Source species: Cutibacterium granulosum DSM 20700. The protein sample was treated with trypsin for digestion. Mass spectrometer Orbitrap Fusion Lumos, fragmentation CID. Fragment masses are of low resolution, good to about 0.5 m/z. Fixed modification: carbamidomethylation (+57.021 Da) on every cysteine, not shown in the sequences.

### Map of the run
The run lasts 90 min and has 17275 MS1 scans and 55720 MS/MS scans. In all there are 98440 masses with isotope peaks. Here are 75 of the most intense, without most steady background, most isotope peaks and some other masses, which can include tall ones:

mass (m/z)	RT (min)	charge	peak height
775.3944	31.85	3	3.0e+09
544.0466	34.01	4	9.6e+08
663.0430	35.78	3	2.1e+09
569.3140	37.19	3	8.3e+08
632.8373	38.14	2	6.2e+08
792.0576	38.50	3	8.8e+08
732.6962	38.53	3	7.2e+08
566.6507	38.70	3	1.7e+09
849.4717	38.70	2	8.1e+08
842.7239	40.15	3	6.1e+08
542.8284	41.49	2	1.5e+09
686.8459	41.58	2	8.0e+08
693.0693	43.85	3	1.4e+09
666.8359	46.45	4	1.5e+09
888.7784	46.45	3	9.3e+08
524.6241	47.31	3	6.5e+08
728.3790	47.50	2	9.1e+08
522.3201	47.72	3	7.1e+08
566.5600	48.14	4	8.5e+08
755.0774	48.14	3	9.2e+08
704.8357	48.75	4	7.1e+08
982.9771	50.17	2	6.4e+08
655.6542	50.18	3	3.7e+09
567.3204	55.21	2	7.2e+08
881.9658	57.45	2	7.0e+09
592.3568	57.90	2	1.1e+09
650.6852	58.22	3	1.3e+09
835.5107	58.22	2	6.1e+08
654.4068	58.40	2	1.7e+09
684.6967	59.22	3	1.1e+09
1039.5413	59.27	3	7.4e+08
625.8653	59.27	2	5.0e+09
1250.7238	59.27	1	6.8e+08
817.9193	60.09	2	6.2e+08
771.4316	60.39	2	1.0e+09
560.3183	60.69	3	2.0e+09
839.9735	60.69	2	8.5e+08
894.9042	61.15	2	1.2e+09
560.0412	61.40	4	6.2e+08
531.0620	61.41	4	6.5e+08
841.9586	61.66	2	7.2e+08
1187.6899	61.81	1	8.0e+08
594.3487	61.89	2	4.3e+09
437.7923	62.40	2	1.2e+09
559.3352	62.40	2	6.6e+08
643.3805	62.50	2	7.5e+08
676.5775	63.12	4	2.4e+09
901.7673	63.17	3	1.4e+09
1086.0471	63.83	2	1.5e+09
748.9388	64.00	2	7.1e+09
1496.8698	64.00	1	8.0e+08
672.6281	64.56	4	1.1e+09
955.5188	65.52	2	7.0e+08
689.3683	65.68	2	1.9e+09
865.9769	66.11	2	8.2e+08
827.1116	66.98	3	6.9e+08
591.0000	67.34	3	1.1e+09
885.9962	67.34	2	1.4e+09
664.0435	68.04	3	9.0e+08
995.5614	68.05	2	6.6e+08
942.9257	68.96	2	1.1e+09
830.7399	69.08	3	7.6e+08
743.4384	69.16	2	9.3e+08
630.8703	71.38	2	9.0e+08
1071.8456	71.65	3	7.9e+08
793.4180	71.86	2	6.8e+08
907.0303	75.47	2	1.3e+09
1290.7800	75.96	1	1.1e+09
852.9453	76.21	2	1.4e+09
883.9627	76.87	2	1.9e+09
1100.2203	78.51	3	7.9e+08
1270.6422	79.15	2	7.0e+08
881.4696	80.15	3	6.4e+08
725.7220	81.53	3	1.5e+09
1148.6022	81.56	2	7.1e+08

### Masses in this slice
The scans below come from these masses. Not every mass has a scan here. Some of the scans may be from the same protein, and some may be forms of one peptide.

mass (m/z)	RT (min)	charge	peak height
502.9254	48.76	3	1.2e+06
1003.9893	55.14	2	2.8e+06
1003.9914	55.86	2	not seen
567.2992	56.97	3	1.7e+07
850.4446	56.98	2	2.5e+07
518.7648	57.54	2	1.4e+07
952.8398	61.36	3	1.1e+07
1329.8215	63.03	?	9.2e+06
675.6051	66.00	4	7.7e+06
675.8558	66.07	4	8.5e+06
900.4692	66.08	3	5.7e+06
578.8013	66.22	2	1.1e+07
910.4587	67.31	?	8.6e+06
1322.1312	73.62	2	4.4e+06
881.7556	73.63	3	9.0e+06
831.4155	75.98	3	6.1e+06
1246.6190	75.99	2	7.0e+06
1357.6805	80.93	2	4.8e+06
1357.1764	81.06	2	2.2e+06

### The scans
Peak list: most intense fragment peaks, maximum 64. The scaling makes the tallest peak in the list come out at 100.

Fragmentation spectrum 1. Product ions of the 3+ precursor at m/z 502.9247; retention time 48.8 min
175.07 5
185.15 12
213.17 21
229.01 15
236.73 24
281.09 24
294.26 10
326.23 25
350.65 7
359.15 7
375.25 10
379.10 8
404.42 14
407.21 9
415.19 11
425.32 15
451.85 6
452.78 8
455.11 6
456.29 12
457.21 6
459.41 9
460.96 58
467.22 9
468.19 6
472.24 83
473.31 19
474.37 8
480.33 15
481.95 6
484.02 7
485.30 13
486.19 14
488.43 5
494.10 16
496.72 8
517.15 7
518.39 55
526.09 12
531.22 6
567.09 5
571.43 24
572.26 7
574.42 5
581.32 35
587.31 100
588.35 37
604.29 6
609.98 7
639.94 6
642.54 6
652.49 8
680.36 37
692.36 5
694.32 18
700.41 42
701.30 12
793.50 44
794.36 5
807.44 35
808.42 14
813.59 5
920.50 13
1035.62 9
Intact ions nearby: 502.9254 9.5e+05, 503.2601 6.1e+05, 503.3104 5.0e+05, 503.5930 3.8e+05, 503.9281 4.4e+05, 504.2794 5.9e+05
Fragment ions: 175.07 (y1 +R) | 375.25 (y3 +AE) | 472.24 (y4 +P) | 236.73 (y4^2+) | 587.31 (y5 +D) | 294.26 (y5^2+) | 700.41 (y6 +L) | 350.65 (y6^2+) | 813.59 (y7 +L) | 407.21 (y7^2+) | 531.22 (b4) | 694.32 (b5 +Y) | 807.44 (b6 +L) | 404.42 (b6^2+) | 920.50 (b7 +L) | 460.96 (b7^2+) | 1035.62 (b8 +D) | 518.39 (b8^2+) | 567.09 (b9^2+ +P) | 213.17 (b2-17) | 451.85 (b7-18^2+) | 473.31 (y4 M+1) | 588.35 (y5 M+1) | 701.30 (y6 M+1) | 808.42 (b6 M+1)
Best candidate: TKDWYLLDPAER
Estimated confidence: 99%

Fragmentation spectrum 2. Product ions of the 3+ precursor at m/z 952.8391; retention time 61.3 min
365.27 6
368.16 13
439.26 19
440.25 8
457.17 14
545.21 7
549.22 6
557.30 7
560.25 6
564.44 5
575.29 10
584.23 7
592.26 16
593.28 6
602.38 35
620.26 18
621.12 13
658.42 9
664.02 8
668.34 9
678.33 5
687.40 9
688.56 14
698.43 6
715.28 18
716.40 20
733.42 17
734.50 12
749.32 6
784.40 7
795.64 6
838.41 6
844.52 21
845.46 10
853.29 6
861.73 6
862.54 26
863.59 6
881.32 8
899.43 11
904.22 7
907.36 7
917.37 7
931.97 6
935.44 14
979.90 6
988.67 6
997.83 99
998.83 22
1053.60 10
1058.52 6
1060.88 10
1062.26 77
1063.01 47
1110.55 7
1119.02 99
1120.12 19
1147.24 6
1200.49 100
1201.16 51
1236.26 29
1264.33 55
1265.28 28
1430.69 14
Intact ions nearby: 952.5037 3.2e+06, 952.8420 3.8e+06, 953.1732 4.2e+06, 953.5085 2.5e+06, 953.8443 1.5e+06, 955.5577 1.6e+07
Fragment ions: 564.44 (y4) | 899.43 (y15^2+) | 997.83 (y17^2+ +PV) | 1062.26 (y18^2+ +E) | 1119.02 (y19^2+ +L) | 1200.49 (y20^2+ +Y) | 1264.33 (y22^2+ +GA) | 457.17 (b6) | 620.26 (b7 +Y) | 733.42 (b8 +L) | 862.54 (b9 +E) | 1058.52 (b11 +PV) | 988.67 (y17-18^2+) | 368.16 (b5-18) | 439.26 (b6-18) | 602.38 (b7-18) | 715.28 (b8-18) | 592.26 (a7) | 844.52 (b9-18 or y7-17) | 863.59 (b9 M+1)
Best candidate: GSALGAYLEPVWSSLAVHRPAEFNKR isolated at M+1
Estimated confidence: 90%

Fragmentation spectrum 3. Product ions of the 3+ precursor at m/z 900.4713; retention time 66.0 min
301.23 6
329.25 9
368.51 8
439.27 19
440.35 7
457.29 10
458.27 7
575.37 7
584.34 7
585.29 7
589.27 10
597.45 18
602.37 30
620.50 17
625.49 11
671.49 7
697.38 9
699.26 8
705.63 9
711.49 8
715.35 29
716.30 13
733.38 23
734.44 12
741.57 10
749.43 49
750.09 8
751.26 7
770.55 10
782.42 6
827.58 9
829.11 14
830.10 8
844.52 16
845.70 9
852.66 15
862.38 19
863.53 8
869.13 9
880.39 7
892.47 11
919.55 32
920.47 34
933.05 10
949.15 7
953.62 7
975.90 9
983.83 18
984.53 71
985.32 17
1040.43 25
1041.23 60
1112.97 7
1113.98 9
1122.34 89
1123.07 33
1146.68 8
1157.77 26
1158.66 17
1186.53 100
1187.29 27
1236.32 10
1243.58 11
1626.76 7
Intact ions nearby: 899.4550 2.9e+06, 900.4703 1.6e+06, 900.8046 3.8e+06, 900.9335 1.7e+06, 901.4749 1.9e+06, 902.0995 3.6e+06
Fragment ions: 585.29 (y10^2+) | 919.55 (y16^2+) | 983.83 (y17^2+ +E) | 1122.34 (y19^2+ +YL) | 1157.77 (y20^2+ +A) | 1186.53 (y21^2+ +G) | 829.11 (y22^3+ +L) | 852.66 (y23^3+ +A) | 329.25 (b4) | 457.29 (b6 +GA) | 620.50 (b7 +Y) | 733.38 (b8 +L) | 862.38 (b9 +E) | 920.47 (b18^2+) | 1146.68 (b22^2+) | 1112.97 (y19-18^2+) | 439.27 (b6-18) | 602.37 (b7-18) | 715.35 (b8-18) | 301.23 (a4) | 844.52 (y7-17 or b9-18) | 1040.43 (y18^2+ or b11-18) | 440.35 (b6-18 M+1) | 716.30 (b8-18 M+1) | 734.44 (b8 M+1) | 863.53 (b9 M+1)
Best candidate: GSALGAYLEPVWSSLAVHRPAEFNK
Estimated confidence: 90%

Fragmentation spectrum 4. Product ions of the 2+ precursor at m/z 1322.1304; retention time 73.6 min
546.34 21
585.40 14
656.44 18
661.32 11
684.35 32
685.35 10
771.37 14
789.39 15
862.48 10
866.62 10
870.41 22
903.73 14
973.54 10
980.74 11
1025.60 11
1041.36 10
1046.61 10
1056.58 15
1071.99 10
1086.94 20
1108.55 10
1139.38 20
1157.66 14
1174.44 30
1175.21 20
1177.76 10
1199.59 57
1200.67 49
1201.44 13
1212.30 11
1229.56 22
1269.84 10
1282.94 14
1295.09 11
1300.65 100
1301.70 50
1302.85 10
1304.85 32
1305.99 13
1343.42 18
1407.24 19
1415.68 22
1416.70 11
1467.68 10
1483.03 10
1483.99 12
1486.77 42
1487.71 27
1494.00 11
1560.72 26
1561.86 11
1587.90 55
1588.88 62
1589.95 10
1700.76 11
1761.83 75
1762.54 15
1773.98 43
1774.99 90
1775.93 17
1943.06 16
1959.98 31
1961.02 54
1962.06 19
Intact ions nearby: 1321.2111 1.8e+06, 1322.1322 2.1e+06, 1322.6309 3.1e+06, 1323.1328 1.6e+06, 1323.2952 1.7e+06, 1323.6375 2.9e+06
Fragment ions: 546.34 (y4) | 661.32 (y5 +D) | 789.39 (y6 +Q) | 973.54 (y8 +AL) | 1199.59 (y10 +PE) | 1300.65 (y11 +T) | 1415.68 (y12 +D) | 1486.77 (y13 +A) | 1587.90 (y14 +T) | 1773.98 (y15 +W) | 1959.98 (y16 +W) | 980.74 (y16^2+) | 585.40 (b6) | 684.35 (b7 +V) | 870.41 (b8 +W) | 1056.58 (b9 +W) | 1157.66 (b10 +T) | 771.37 (y6-18) | 656.44 (a7) | 685.35 (b7 M+1) | 1200.67 (y10 M+1) | 1301.70 (y11 M+1) | 1416.70 (y12 M+1) | 1487.71 (y13 M+1) | 1588.88 (y14 M+1)
Best candidate: ADADVLVWWTADTPEALQDAYHR
Estimated confidence: 99%

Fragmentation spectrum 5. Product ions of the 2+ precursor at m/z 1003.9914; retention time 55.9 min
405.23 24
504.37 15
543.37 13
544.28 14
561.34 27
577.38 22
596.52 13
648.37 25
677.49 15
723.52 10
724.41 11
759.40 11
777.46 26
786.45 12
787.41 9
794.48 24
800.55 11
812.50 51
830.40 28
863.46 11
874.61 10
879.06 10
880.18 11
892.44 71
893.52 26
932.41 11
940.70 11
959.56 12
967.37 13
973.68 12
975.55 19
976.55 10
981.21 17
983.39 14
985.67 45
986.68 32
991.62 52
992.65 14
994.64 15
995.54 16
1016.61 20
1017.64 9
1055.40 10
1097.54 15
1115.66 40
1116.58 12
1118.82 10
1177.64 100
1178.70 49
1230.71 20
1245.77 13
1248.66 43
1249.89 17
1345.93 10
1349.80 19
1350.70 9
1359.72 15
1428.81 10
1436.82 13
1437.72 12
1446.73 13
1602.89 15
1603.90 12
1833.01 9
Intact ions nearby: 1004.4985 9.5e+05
Fragment ions: 405.23 (y3 +ETR) | 504.37 (y4 +V) | 561.34 (y5 +G) | 648.37 (y6 +S) | 777.46 (y7 +E) | 892.44 (y8 +D) | 991.62 (y9 +V) | 1177.64 (y10 +W) | 1248.66 (y11 +A) | 1349.80 (y12 +T) | 1436.82 (y13 +S) | 830.40 (b9) | 1016.61 (b10 +W) | 1115.66 (b11 +V) | 1230.71 (b12 +D) | 1359.72 (b13 +E) | 1446.73 (b14 +S) | 1602.89 (b16 +GV) | 1833.01 (b18 +ET) | 544.28 (y5-17) | 812.50 (b9-18) | 1097.54 (b11-18) | 1428.81 (b14-18) | 543.37 (a6 or y5-18) | 759.40 (b8 or y7-18) | 893.52 (y8 M+1) | 992.65 (y9 M+1) | 1017.64 (b10 M+1) | 1116.58 (b11 M+1) | 1178.70 (y10 M+1) | 1350.70 (y12 M+1) | 1437.72 (y13 M+1) | 1603.90 (b16 M+1)
Best candidate: AAIVSESTAWVDESGVETR
Estimated confidence: 99%

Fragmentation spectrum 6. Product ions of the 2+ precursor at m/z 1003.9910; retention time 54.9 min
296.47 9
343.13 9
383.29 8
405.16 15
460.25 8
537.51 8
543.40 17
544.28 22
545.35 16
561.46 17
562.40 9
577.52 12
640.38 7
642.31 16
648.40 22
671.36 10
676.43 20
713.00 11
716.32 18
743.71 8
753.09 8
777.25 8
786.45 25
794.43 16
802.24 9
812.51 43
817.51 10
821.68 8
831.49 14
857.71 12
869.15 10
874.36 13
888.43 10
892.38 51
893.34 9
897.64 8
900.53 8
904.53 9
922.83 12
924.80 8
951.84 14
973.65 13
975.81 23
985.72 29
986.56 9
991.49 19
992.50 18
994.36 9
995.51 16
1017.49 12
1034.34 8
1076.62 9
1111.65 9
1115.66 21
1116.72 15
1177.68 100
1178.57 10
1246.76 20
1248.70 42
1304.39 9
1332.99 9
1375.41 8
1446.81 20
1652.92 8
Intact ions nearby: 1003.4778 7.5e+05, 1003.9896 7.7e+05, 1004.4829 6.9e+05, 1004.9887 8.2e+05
The same precursor as scan 5. Shared peaks include scan 5's y3, y5, y6, y7, y8, y9, y10 and y11.
Fragment ions: 405.16 (y3 +ETR) | 561.46 (y5 +GV) | 648.40 (y6 +S) | 777.25 (y7 +E) | 892.38 (y8 +D) | 991.49 (y9 +V) | 1177.68 (y10 +W) | 1248.70 (y11 +A) | 1652.92 (y15) | 1115.66 (b11) | 1446.81 (b14 +DES) | 544.28 (y5-17) | 640.38 (b7-18) | 812.51 (b9-18) | 543.40 (a6 or y5-18) | 893.34 (y8 M+1) | 1116.72 (b11 M+1) | 1178.57 (y10 M+1)
Best candidate: AAIVSESTAWVDESGVETR
Estimated confidence: 99%

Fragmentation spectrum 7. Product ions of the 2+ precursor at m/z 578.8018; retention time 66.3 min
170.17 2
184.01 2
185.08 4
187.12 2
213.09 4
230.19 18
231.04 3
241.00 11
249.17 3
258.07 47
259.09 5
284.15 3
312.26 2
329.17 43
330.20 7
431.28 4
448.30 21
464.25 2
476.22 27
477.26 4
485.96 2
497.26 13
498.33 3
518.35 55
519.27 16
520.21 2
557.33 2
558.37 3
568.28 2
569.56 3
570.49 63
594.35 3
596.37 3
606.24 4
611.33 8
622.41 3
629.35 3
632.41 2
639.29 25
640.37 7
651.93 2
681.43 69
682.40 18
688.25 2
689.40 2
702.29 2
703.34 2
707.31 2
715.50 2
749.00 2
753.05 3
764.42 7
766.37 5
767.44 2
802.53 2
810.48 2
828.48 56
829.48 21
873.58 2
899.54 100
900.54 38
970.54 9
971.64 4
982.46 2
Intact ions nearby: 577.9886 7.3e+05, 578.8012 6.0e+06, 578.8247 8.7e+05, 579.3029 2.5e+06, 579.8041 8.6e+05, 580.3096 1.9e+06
Fragment ions: 518.35 (y4) | 681.43 (y5 +Y) | 828.48 (y6 +F) | 899.54 (y7 +A) | 970.54 (y8 +A) | 258.07 (b2 +WA) | 329.17 (b3 +A) | 476.22 (b4 +F) | 639.29 (b5 +Y) | 982.46 (b8 +PFV) | 230.19 (a2) | 448.30 (a4) | 611.33 (a5) | 477.26 (b4 M+1) | 519.27 (y4 M+1) | 640.37 (b5 M+1) | 682.40 (y5 M+1) | 829.48 (y6 M+1) | 900.54 (y7 M+1) | 971.64 (y8 M+1)
Best candidate: WAAFYPFVR
Estimated confidence: 99%

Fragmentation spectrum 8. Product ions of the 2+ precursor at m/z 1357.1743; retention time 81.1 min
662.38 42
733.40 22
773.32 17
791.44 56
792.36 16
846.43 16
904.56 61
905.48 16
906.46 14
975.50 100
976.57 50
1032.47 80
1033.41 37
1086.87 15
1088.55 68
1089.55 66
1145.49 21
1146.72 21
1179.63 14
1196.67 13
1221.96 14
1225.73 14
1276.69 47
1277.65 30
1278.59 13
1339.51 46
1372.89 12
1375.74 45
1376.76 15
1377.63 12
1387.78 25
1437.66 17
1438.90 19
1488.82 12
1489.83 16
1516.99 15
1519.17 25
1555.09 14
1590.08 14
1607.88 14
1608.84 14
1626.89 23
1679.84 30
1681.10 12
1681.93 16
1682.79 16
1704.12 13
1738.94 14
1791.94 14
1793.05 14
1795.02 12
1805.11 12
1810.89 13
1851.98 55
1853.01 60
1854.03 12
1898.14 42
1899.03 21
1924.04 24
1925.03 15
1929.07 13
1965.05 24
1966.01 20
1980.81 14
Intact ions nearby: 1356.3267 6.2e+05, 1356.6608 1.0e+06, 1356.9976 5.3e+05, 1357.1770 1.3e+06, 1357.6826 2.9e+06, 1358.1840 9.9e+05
Fragment ions: 662.38 (y6) | 791.44 (y7 +E) | 904.56 (y8 +L) | 975.50 (y9 +A) | 1088.55 (y10 +L) | 1387.78 (y12 +WI) | 1679.84 (y14 +YE) | 1795.02 (y15 +D) | 1851.98 (y16 +G) | 1965.05 (y17 +L) | 1738.94 (b16) | 773.32 (y7-18) | 1179.63 (b12-18) | 1607.88 (b15-18) | 1791.94 (b17-18) | 792.36 (y7 M+1) | 905.48 (y8 M+1) | 976.57 (y9 M+1) | 1608.84 (b15-18 M+1) | 1793.05 (b17-18 M+1) | 1853.01 (y16 M+1) | 1966.01 (y17 M+1)
Best candidate: ASTLASFALGDYEWILALEGDDLSR
Estimated confidence: 99%

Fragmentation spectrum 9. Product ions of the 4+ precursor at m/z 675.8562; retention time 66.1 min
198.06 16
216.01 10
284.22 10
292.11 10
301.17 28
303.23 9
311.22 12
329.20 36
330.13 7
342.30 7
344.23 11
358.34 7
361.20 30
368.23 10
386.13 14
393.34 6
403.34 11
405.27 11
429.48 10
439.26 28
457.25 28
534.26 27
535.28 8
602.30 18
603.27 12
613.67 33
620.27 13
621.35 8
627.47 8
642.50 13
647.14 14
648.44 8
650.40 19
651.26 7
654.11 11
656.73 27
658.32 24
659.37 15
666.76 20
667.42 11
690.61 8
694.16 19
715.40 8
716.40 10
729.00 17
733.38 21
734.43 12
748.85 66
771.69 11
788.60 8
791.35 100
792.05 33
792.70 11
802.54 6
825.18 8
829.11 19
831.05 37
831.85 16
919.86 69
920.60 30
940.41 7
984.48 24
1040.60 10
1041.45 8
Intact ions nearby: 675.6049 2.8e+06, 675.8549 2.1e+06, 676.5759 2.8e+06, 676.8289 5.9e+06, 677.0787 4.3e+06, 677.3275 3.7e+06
Fragment ions: 613.67 (y16^3+) | 984.48 (y17^2+ +E) | 748.85 (y19^3+ +YL) | 791.35 (y21^3+ +GA) | 829.11 (y22^3+ +L) | 216.01 (b3 +GSA) | 329.20 (b4 +L) | 386.13 (b5 +G) | 457.25 (b6 +A) | 620.27 (b7 +Y) | 733.38 (b8 +L) | 198.06 (b3-18) | 311.22 (b4-18) | 368.23 (b5-18) | 439.26 (b6-18) | 602.30 (b7-18) | 715.40 (b8-18) | 919.86 (y16^2+ or b18^2+) | 1040.60 (y18^2+ or b11-18) | 734.43 (b8 M+1)
Best candidate: GSALGAYLEPVWSSLAVHRPAEFNK isolated at M+1
Estimated confidence: 50%
Alternative assignments: GSALGAYLEPVWSSLAVHRPAEFN(+0.98)K 40%

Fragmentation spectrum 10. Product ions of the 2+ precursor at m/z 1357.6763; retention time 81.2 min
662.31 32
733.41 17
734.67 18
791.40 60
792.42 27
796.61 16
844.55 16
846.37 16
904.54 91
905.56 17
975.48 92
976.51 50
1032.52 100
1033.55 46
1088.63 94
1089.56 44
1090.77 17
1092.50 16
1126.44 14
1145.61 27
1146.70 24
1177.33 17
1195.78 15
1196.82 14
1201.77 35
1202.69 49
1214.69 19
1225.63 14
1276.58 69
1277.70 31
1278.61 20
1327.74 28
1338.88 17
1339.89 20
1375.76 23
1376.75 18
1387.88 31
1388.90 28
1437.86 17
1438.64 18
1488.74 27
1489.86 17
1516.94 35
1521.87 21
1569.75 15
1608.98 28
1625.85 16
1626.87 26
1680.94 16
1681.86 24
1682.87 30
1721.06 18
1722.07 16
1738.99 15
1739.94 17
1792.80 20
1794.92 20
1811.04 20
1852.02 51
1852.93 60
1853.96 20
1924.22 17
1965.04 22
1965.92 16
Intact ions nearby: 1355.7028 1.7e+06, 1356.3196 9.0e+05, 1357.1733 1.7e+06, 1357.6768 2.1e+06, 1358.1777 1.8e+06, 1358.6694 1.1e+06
Fragment ions: 662.31 (y6) | 791.40 (y7 +E) | 904.54 (y8 +L) | 975.48 (y9 +A) | 1088.63 (y10 +L) | 1201.77 (y11 +I) | 1387.88 (y12 +W) | 1516.94 (y13 +E) | 1794.92 (y15 +DY) | 1852.02 (y16 +G) | 1965.04 (y17 +L) | 1625.85 (b15) | 1738.99 (b16 +L) | 844.55 (b9-18) | 792.42 (y7 M+1) | 905.56 (y8 M+1) | 976.51 (y9 M+1) | 1089.56 (y10 M+1) | 1388.90 (y12 M+1) | 1739.94 (b16 M+1) | 1852.93 (y16 M+1) | 1965.92 (y17 M+1)
Best candidate: ASTLASFALGDYEWILALEGDDLSR isolated at M+1
Estimated confidence: 99%

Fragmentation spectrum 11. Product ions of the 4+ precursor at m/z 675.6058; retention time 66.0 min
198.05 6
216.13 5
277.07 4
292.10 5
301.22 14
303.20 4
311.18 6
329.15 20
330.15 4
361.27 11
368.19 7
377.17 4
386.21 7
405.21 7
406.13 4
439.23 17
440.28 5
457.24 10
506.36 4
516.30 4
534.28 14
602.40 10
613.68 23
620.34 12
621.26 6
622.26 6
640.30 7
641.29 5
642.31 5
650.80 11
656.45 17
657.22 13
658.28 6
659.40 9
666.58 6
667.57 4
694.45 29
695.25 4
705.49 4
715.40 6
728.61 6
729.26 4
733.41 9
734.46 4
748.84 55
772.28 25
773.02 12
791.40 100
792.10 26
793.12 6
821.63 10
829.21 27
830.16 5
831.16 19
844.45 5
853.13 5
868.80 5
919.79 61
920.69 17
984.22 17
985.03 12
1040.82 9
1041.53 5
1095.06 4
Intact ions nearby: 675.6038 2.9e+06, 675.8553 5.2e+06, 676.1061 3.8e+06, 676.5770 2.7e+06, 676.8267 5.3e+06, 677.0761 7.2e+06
Same neutral mass as scan 3, in a different charge state and at about the same time. Shared peaks include scan 3's b4, b6, b7, b8, y16^2+ and y17^2+.
Fragment ions: 728.61 (y13^2+) | 821.63 (y14^2+ +W) | 919.79 (y16^2+ +PV) | 984.22 (y17^2+ +E) | 656.45 (y17^3+) | 1040.82 (y18^2+ +L) | 748.84 (y19^3+ +Y) | 772.28 (y20^3+ +A) | 791.40 (y21^3+ +G) | 216.13 (b3 +GSA) | 329.15 (b4 +L) | 386.21 (b5 +G) | 457.24 (b6 +A) | 620.34 (b7 +Y) | 733.41 (b8 +L) | 666.58 (b13^2+) | 198.05 (b3-18) | 311.18 (b4-18) | 368.19 (b5-18) | 439.23 (b6-18) | 602.40 (b7-18) | 715.40 (b8-18) | 301.22 (a4) | 613.68 (y16^3+ or b12-18^2+) | 440.28 (b6-18 M+1) | 621.26 (b7 M+1) | 734.46 (b8 M+1)
Best candidate: GSALGAYLEPVWSSLAVHRPAEFNK
Estimated confidence: 99%

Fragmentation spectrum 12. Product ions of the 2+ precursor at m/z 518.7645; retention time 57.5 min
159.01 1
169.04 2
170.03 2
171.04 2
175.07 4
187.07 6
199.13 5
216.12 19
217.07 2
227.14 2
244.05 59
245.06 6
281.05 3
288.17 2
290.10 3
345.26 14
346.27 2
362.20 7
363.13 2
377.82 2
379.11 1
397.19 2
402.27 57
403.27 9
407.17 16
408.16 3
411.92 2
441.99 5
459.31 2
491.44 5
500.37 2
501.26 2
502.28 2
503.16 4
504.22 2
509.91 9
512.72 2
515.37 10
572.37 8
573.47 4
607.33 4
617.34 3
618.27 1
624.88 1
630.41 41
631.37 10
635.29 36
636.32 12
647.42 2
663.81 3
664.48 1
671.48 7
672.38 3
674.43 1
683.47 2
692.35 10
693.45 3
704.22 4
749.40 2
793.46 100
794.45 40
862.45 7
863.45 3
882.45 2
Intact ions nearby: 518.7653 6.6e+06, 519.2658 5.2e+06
Fragment ions: 175.07 (y1 +R) | 288.17 (y2 +L) | 345.26 (y3 +G) | 402.27 (y4 +G) | 515.37 (y5 +L) | 630.41 (y6 +D) | 793.46 (y7 +Y) | 244.05 (b2 +GW) | 407.17 (b3 +Y) | 635.29 (b5 +DL) | 692.35 (b6 +G) | 749.40 (b7 +G) | 862.45 (b8 +L) | 617.34 (b5-18) | 216.12 (a2) | 607.33 (a5) | 509.91 (precursor-18^2+) | 403.27 (y4 M+1) | 408.16 (b3 M+1) | 618.27 (b5-18 M+1) | 631.37 (y6 M+1) | 636.32 (b5 M+1) | 693.45 (b6 M+1) | 794.45 (y7 M+1) | 863.45 (b8 M+1)
Best candidate: GWYDLGGLR
Estimated confidence: 99%

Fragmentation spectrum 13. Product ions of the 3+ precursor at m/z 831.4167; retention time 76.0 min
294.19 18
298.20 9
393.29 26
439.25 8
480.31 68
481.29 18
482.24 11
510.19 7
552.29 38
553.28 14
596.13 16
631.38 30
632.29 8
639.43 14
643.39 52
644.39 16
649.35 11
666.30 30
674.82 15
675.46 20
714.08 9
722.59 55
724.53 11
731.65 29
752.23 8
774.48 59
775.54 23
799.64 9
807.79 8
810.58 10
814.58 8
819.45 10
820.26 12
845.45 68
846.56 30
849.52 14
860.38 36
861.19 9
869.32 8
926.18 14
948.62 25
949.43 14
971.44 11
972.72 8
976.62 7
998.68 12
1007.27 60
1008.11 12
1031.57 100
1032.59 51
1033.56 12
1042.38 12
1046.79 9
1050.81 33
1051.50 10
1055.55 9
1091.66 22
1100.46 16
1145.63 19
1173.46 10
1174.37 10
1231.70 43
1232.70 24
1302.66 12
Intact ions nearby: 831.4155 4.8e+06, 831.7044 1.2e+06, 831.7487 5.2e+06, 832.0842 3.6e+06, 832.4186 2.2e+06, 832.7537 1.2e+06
Fragment ions: 294.19 (y2 +FK) | 393.29 (y3 +V) | 480.31 (y4 +S) | 643.39 (y5 +Y) | 774.48 (y6 +M) | 845.45 (y7 +A) | 1031.57 (y8 +W) | 1231.70 (y10 +SL) | 1302.66 (y11 +A) | 439.25 (b4) | 552.29 (b5 +I) | 649.35 (b6 +P) | 849.52 (b8 +AE) | 948.62 (b9 +V) | 596.13 (b11^2+ +NQ) | 674.82 (b13^2+ +AS) | 731.65 (b14^2+ +L) | 860.38 (b16^2+ +WA) | 1007.27 (b18^2+ +MY) | 1050.81 (b19^2+ +S) | 722.59 (b14-18^2+) | 631.38 (b12^2+ or b6-18) | 481.29 (y4 M+1) | 553.28 (b5 M+1) | 644.39 (y5 M+1) | 775.54 (y6 M+1) | 846.56 (y7 M+1) | 949.43 (b9 M+1) | 1032.59 (y8 M+1) | 1232.70 (y10 M+1)
Best candidate: DHSVIPAEVNQASLWAMYSVFK
Estimated confidence: 99%

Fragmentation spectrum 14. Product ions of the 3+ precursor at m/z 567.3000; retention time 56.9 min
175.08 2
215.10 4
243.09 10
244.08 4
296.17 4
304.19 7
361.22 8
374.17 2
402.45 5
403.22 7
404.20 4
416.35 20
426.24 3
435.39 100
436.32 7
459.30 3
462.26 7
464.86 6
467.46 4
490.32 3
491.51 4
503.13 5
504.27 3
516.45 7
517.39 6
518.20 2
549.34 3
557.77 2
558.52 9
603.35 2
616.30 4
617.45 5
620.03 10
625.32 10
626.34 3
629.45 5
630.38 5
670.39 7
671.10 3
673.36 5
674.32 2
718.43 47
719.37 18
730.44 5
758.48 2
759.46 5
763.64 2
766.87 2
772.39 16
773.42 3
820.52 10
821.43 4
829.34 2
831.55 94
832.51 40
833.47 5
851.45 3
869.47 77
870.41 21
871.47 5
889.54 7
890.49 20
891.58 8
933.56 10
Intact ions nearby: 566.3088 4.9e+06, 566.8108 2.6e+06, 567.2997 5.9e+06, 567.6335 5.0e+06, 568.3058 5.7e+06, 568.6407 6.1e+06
Fragment ions: 175.08 (y1 +R) | 304.19 (y2 +E) | 361.22 (y3 +G) | 462.26 (y4 +T) | 625.32 (y5 +Y) | 772.39 (y6 +F) | 869.47 (y7 +P) | 435.39 (y7^2+) | 549.34 (y9^2+ +DI) | 490.32 (b4) | 603.35 (b5 +I) | 718.43 (b6 +D) | 831.55 (b7 +I) | 416.35 (b7^2+) | 464.86 (b8^2+ +P) | 620.03 (b10^2+ +FY) | 670.39 (b11^2+ +T) | 851.45 (y7-18) | 626.34 (y5 M+1) | 719.37 (b6 M+1) | 773.42 (y6 M+1) | 832.51 (b7 M+1) | 870.41 (y7 M+1)
Best candidate: RYVAIDIPFYTGER
Estimated confidence: 99%

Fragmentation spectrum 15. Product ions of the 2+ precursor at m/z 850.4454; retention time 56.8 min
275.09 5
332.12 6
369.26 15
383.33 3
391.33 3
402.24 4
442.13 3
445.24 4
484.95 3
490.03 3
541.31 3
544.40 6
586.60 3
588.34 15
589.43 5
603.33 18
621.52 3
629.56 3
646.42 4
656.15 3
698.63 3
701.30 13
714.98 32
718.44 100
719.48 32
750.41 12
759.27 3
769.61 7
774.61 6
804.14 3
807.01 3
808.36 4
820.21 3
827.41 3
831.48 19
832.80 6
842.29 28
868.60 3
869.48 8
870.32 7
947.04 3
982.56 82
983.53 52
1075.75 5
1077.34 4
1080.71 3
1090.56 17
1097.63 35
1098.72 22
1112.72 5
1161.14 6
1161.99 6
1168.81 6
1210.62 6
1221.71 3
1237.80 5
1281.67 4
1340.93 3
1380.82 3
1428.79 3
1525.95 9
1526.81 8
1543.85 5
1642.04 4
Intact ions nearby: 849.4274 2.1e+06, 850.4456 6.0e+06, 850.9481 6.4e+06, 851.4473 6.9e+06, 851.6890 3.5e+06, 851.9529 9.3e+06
The same neutral mass as scan 14, at another charge and at about the same time. Recurring here: that scan's b5, b6, b7 and y7.
Fragment ions: 869.48 (y7) | 982.56 (y8 +I) | 1097.63 (y9 +D) | 1210.62 (y10 +I) | 1281.67 (y11 +A) | 1380.82 (y12 +V) | 1543.85 (y13 +Y) | 603.33 (b5) | 718.44 (b6 +D) | 831.48 (b7 +I) | 1075.75 (b9 +PF) | 1525.95 (b13) | 445.24 (y4-17) | 402.24 (b3-17) | 701.30 (b6-17) | 1221.71 (b10-17) | 391.33 (a3) | 842.29 (precursor-17^2+) | 719.48 (b6 M+1) | 983.53 (y8 M+1) | 1098.72 (y9 M+1)
Best candidate: RYVAIDIPFYTGER
Estimated confidence: 99%

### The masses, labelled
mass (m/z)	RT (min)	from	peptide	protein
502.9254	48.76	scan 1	TKDWYLLDPAER	cpfC
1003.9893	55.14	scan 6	AAIVSESTAWVDESGVETR	cpfC
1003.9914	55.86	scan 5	AAIVSESTAWVDESGVETR	cpfC
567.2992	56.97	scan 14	RYVAIDIPFYTGER	cpfC
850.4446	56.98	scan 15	RYVAIDIPFYTGER	cpfC
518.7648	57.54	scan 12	GWYDLGGLR	cpfC
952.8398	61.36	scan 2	GSALGAYLEPVWSSLAVHRPAEFNKR isolated at M+1	cpfC
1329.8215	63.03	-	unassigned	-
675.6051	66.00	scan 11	GSALGAYLEPVWSSLAVHRPAEFNK	cpfC
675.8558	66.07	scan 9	GSALGAYLEPVWSSLAVHRPAEFNK isolated at M+1 (uncertain)	cpfC
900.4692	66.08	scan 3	GSALGAYLEPVWSSLAVHRPAEFNK	cpfC
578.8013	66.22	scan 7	WAAFYPFVR	cpfC
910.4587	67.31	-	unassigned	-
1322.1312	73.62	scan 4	ADADVLVWWTADTPEALQDAYHR	cpfC
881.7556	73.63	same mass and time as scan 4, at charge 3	ADADVLVWWTADTPEALQDAYHR	cpfC
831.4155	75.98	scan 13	DHSVIPAEVNQASLWAMYSVFK	cpfC
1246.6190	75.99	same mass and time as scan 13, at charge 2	DHSVIPAEVNQASLWAMYSVFK	cpfC
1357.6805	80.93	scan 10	ASTLASFALGDYEWILALEGDDLSR isolated at M+1	cpfC
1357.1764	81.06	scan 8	ASTLASFALGDYEWILALEGDDLSR	cpfC

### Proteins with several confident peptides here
- Scans 1, 2, 3, 4, 5, 6, 7, 8, 9, 10, 11, 12, 13, 14 and 15: 10 peptides of Multifunctional fusion protein (cpfC, U1EYM2). These scans cover residues 581-602, 615-665, 668-693, 707-727, 746-770 and 785-798 of its 811 residues.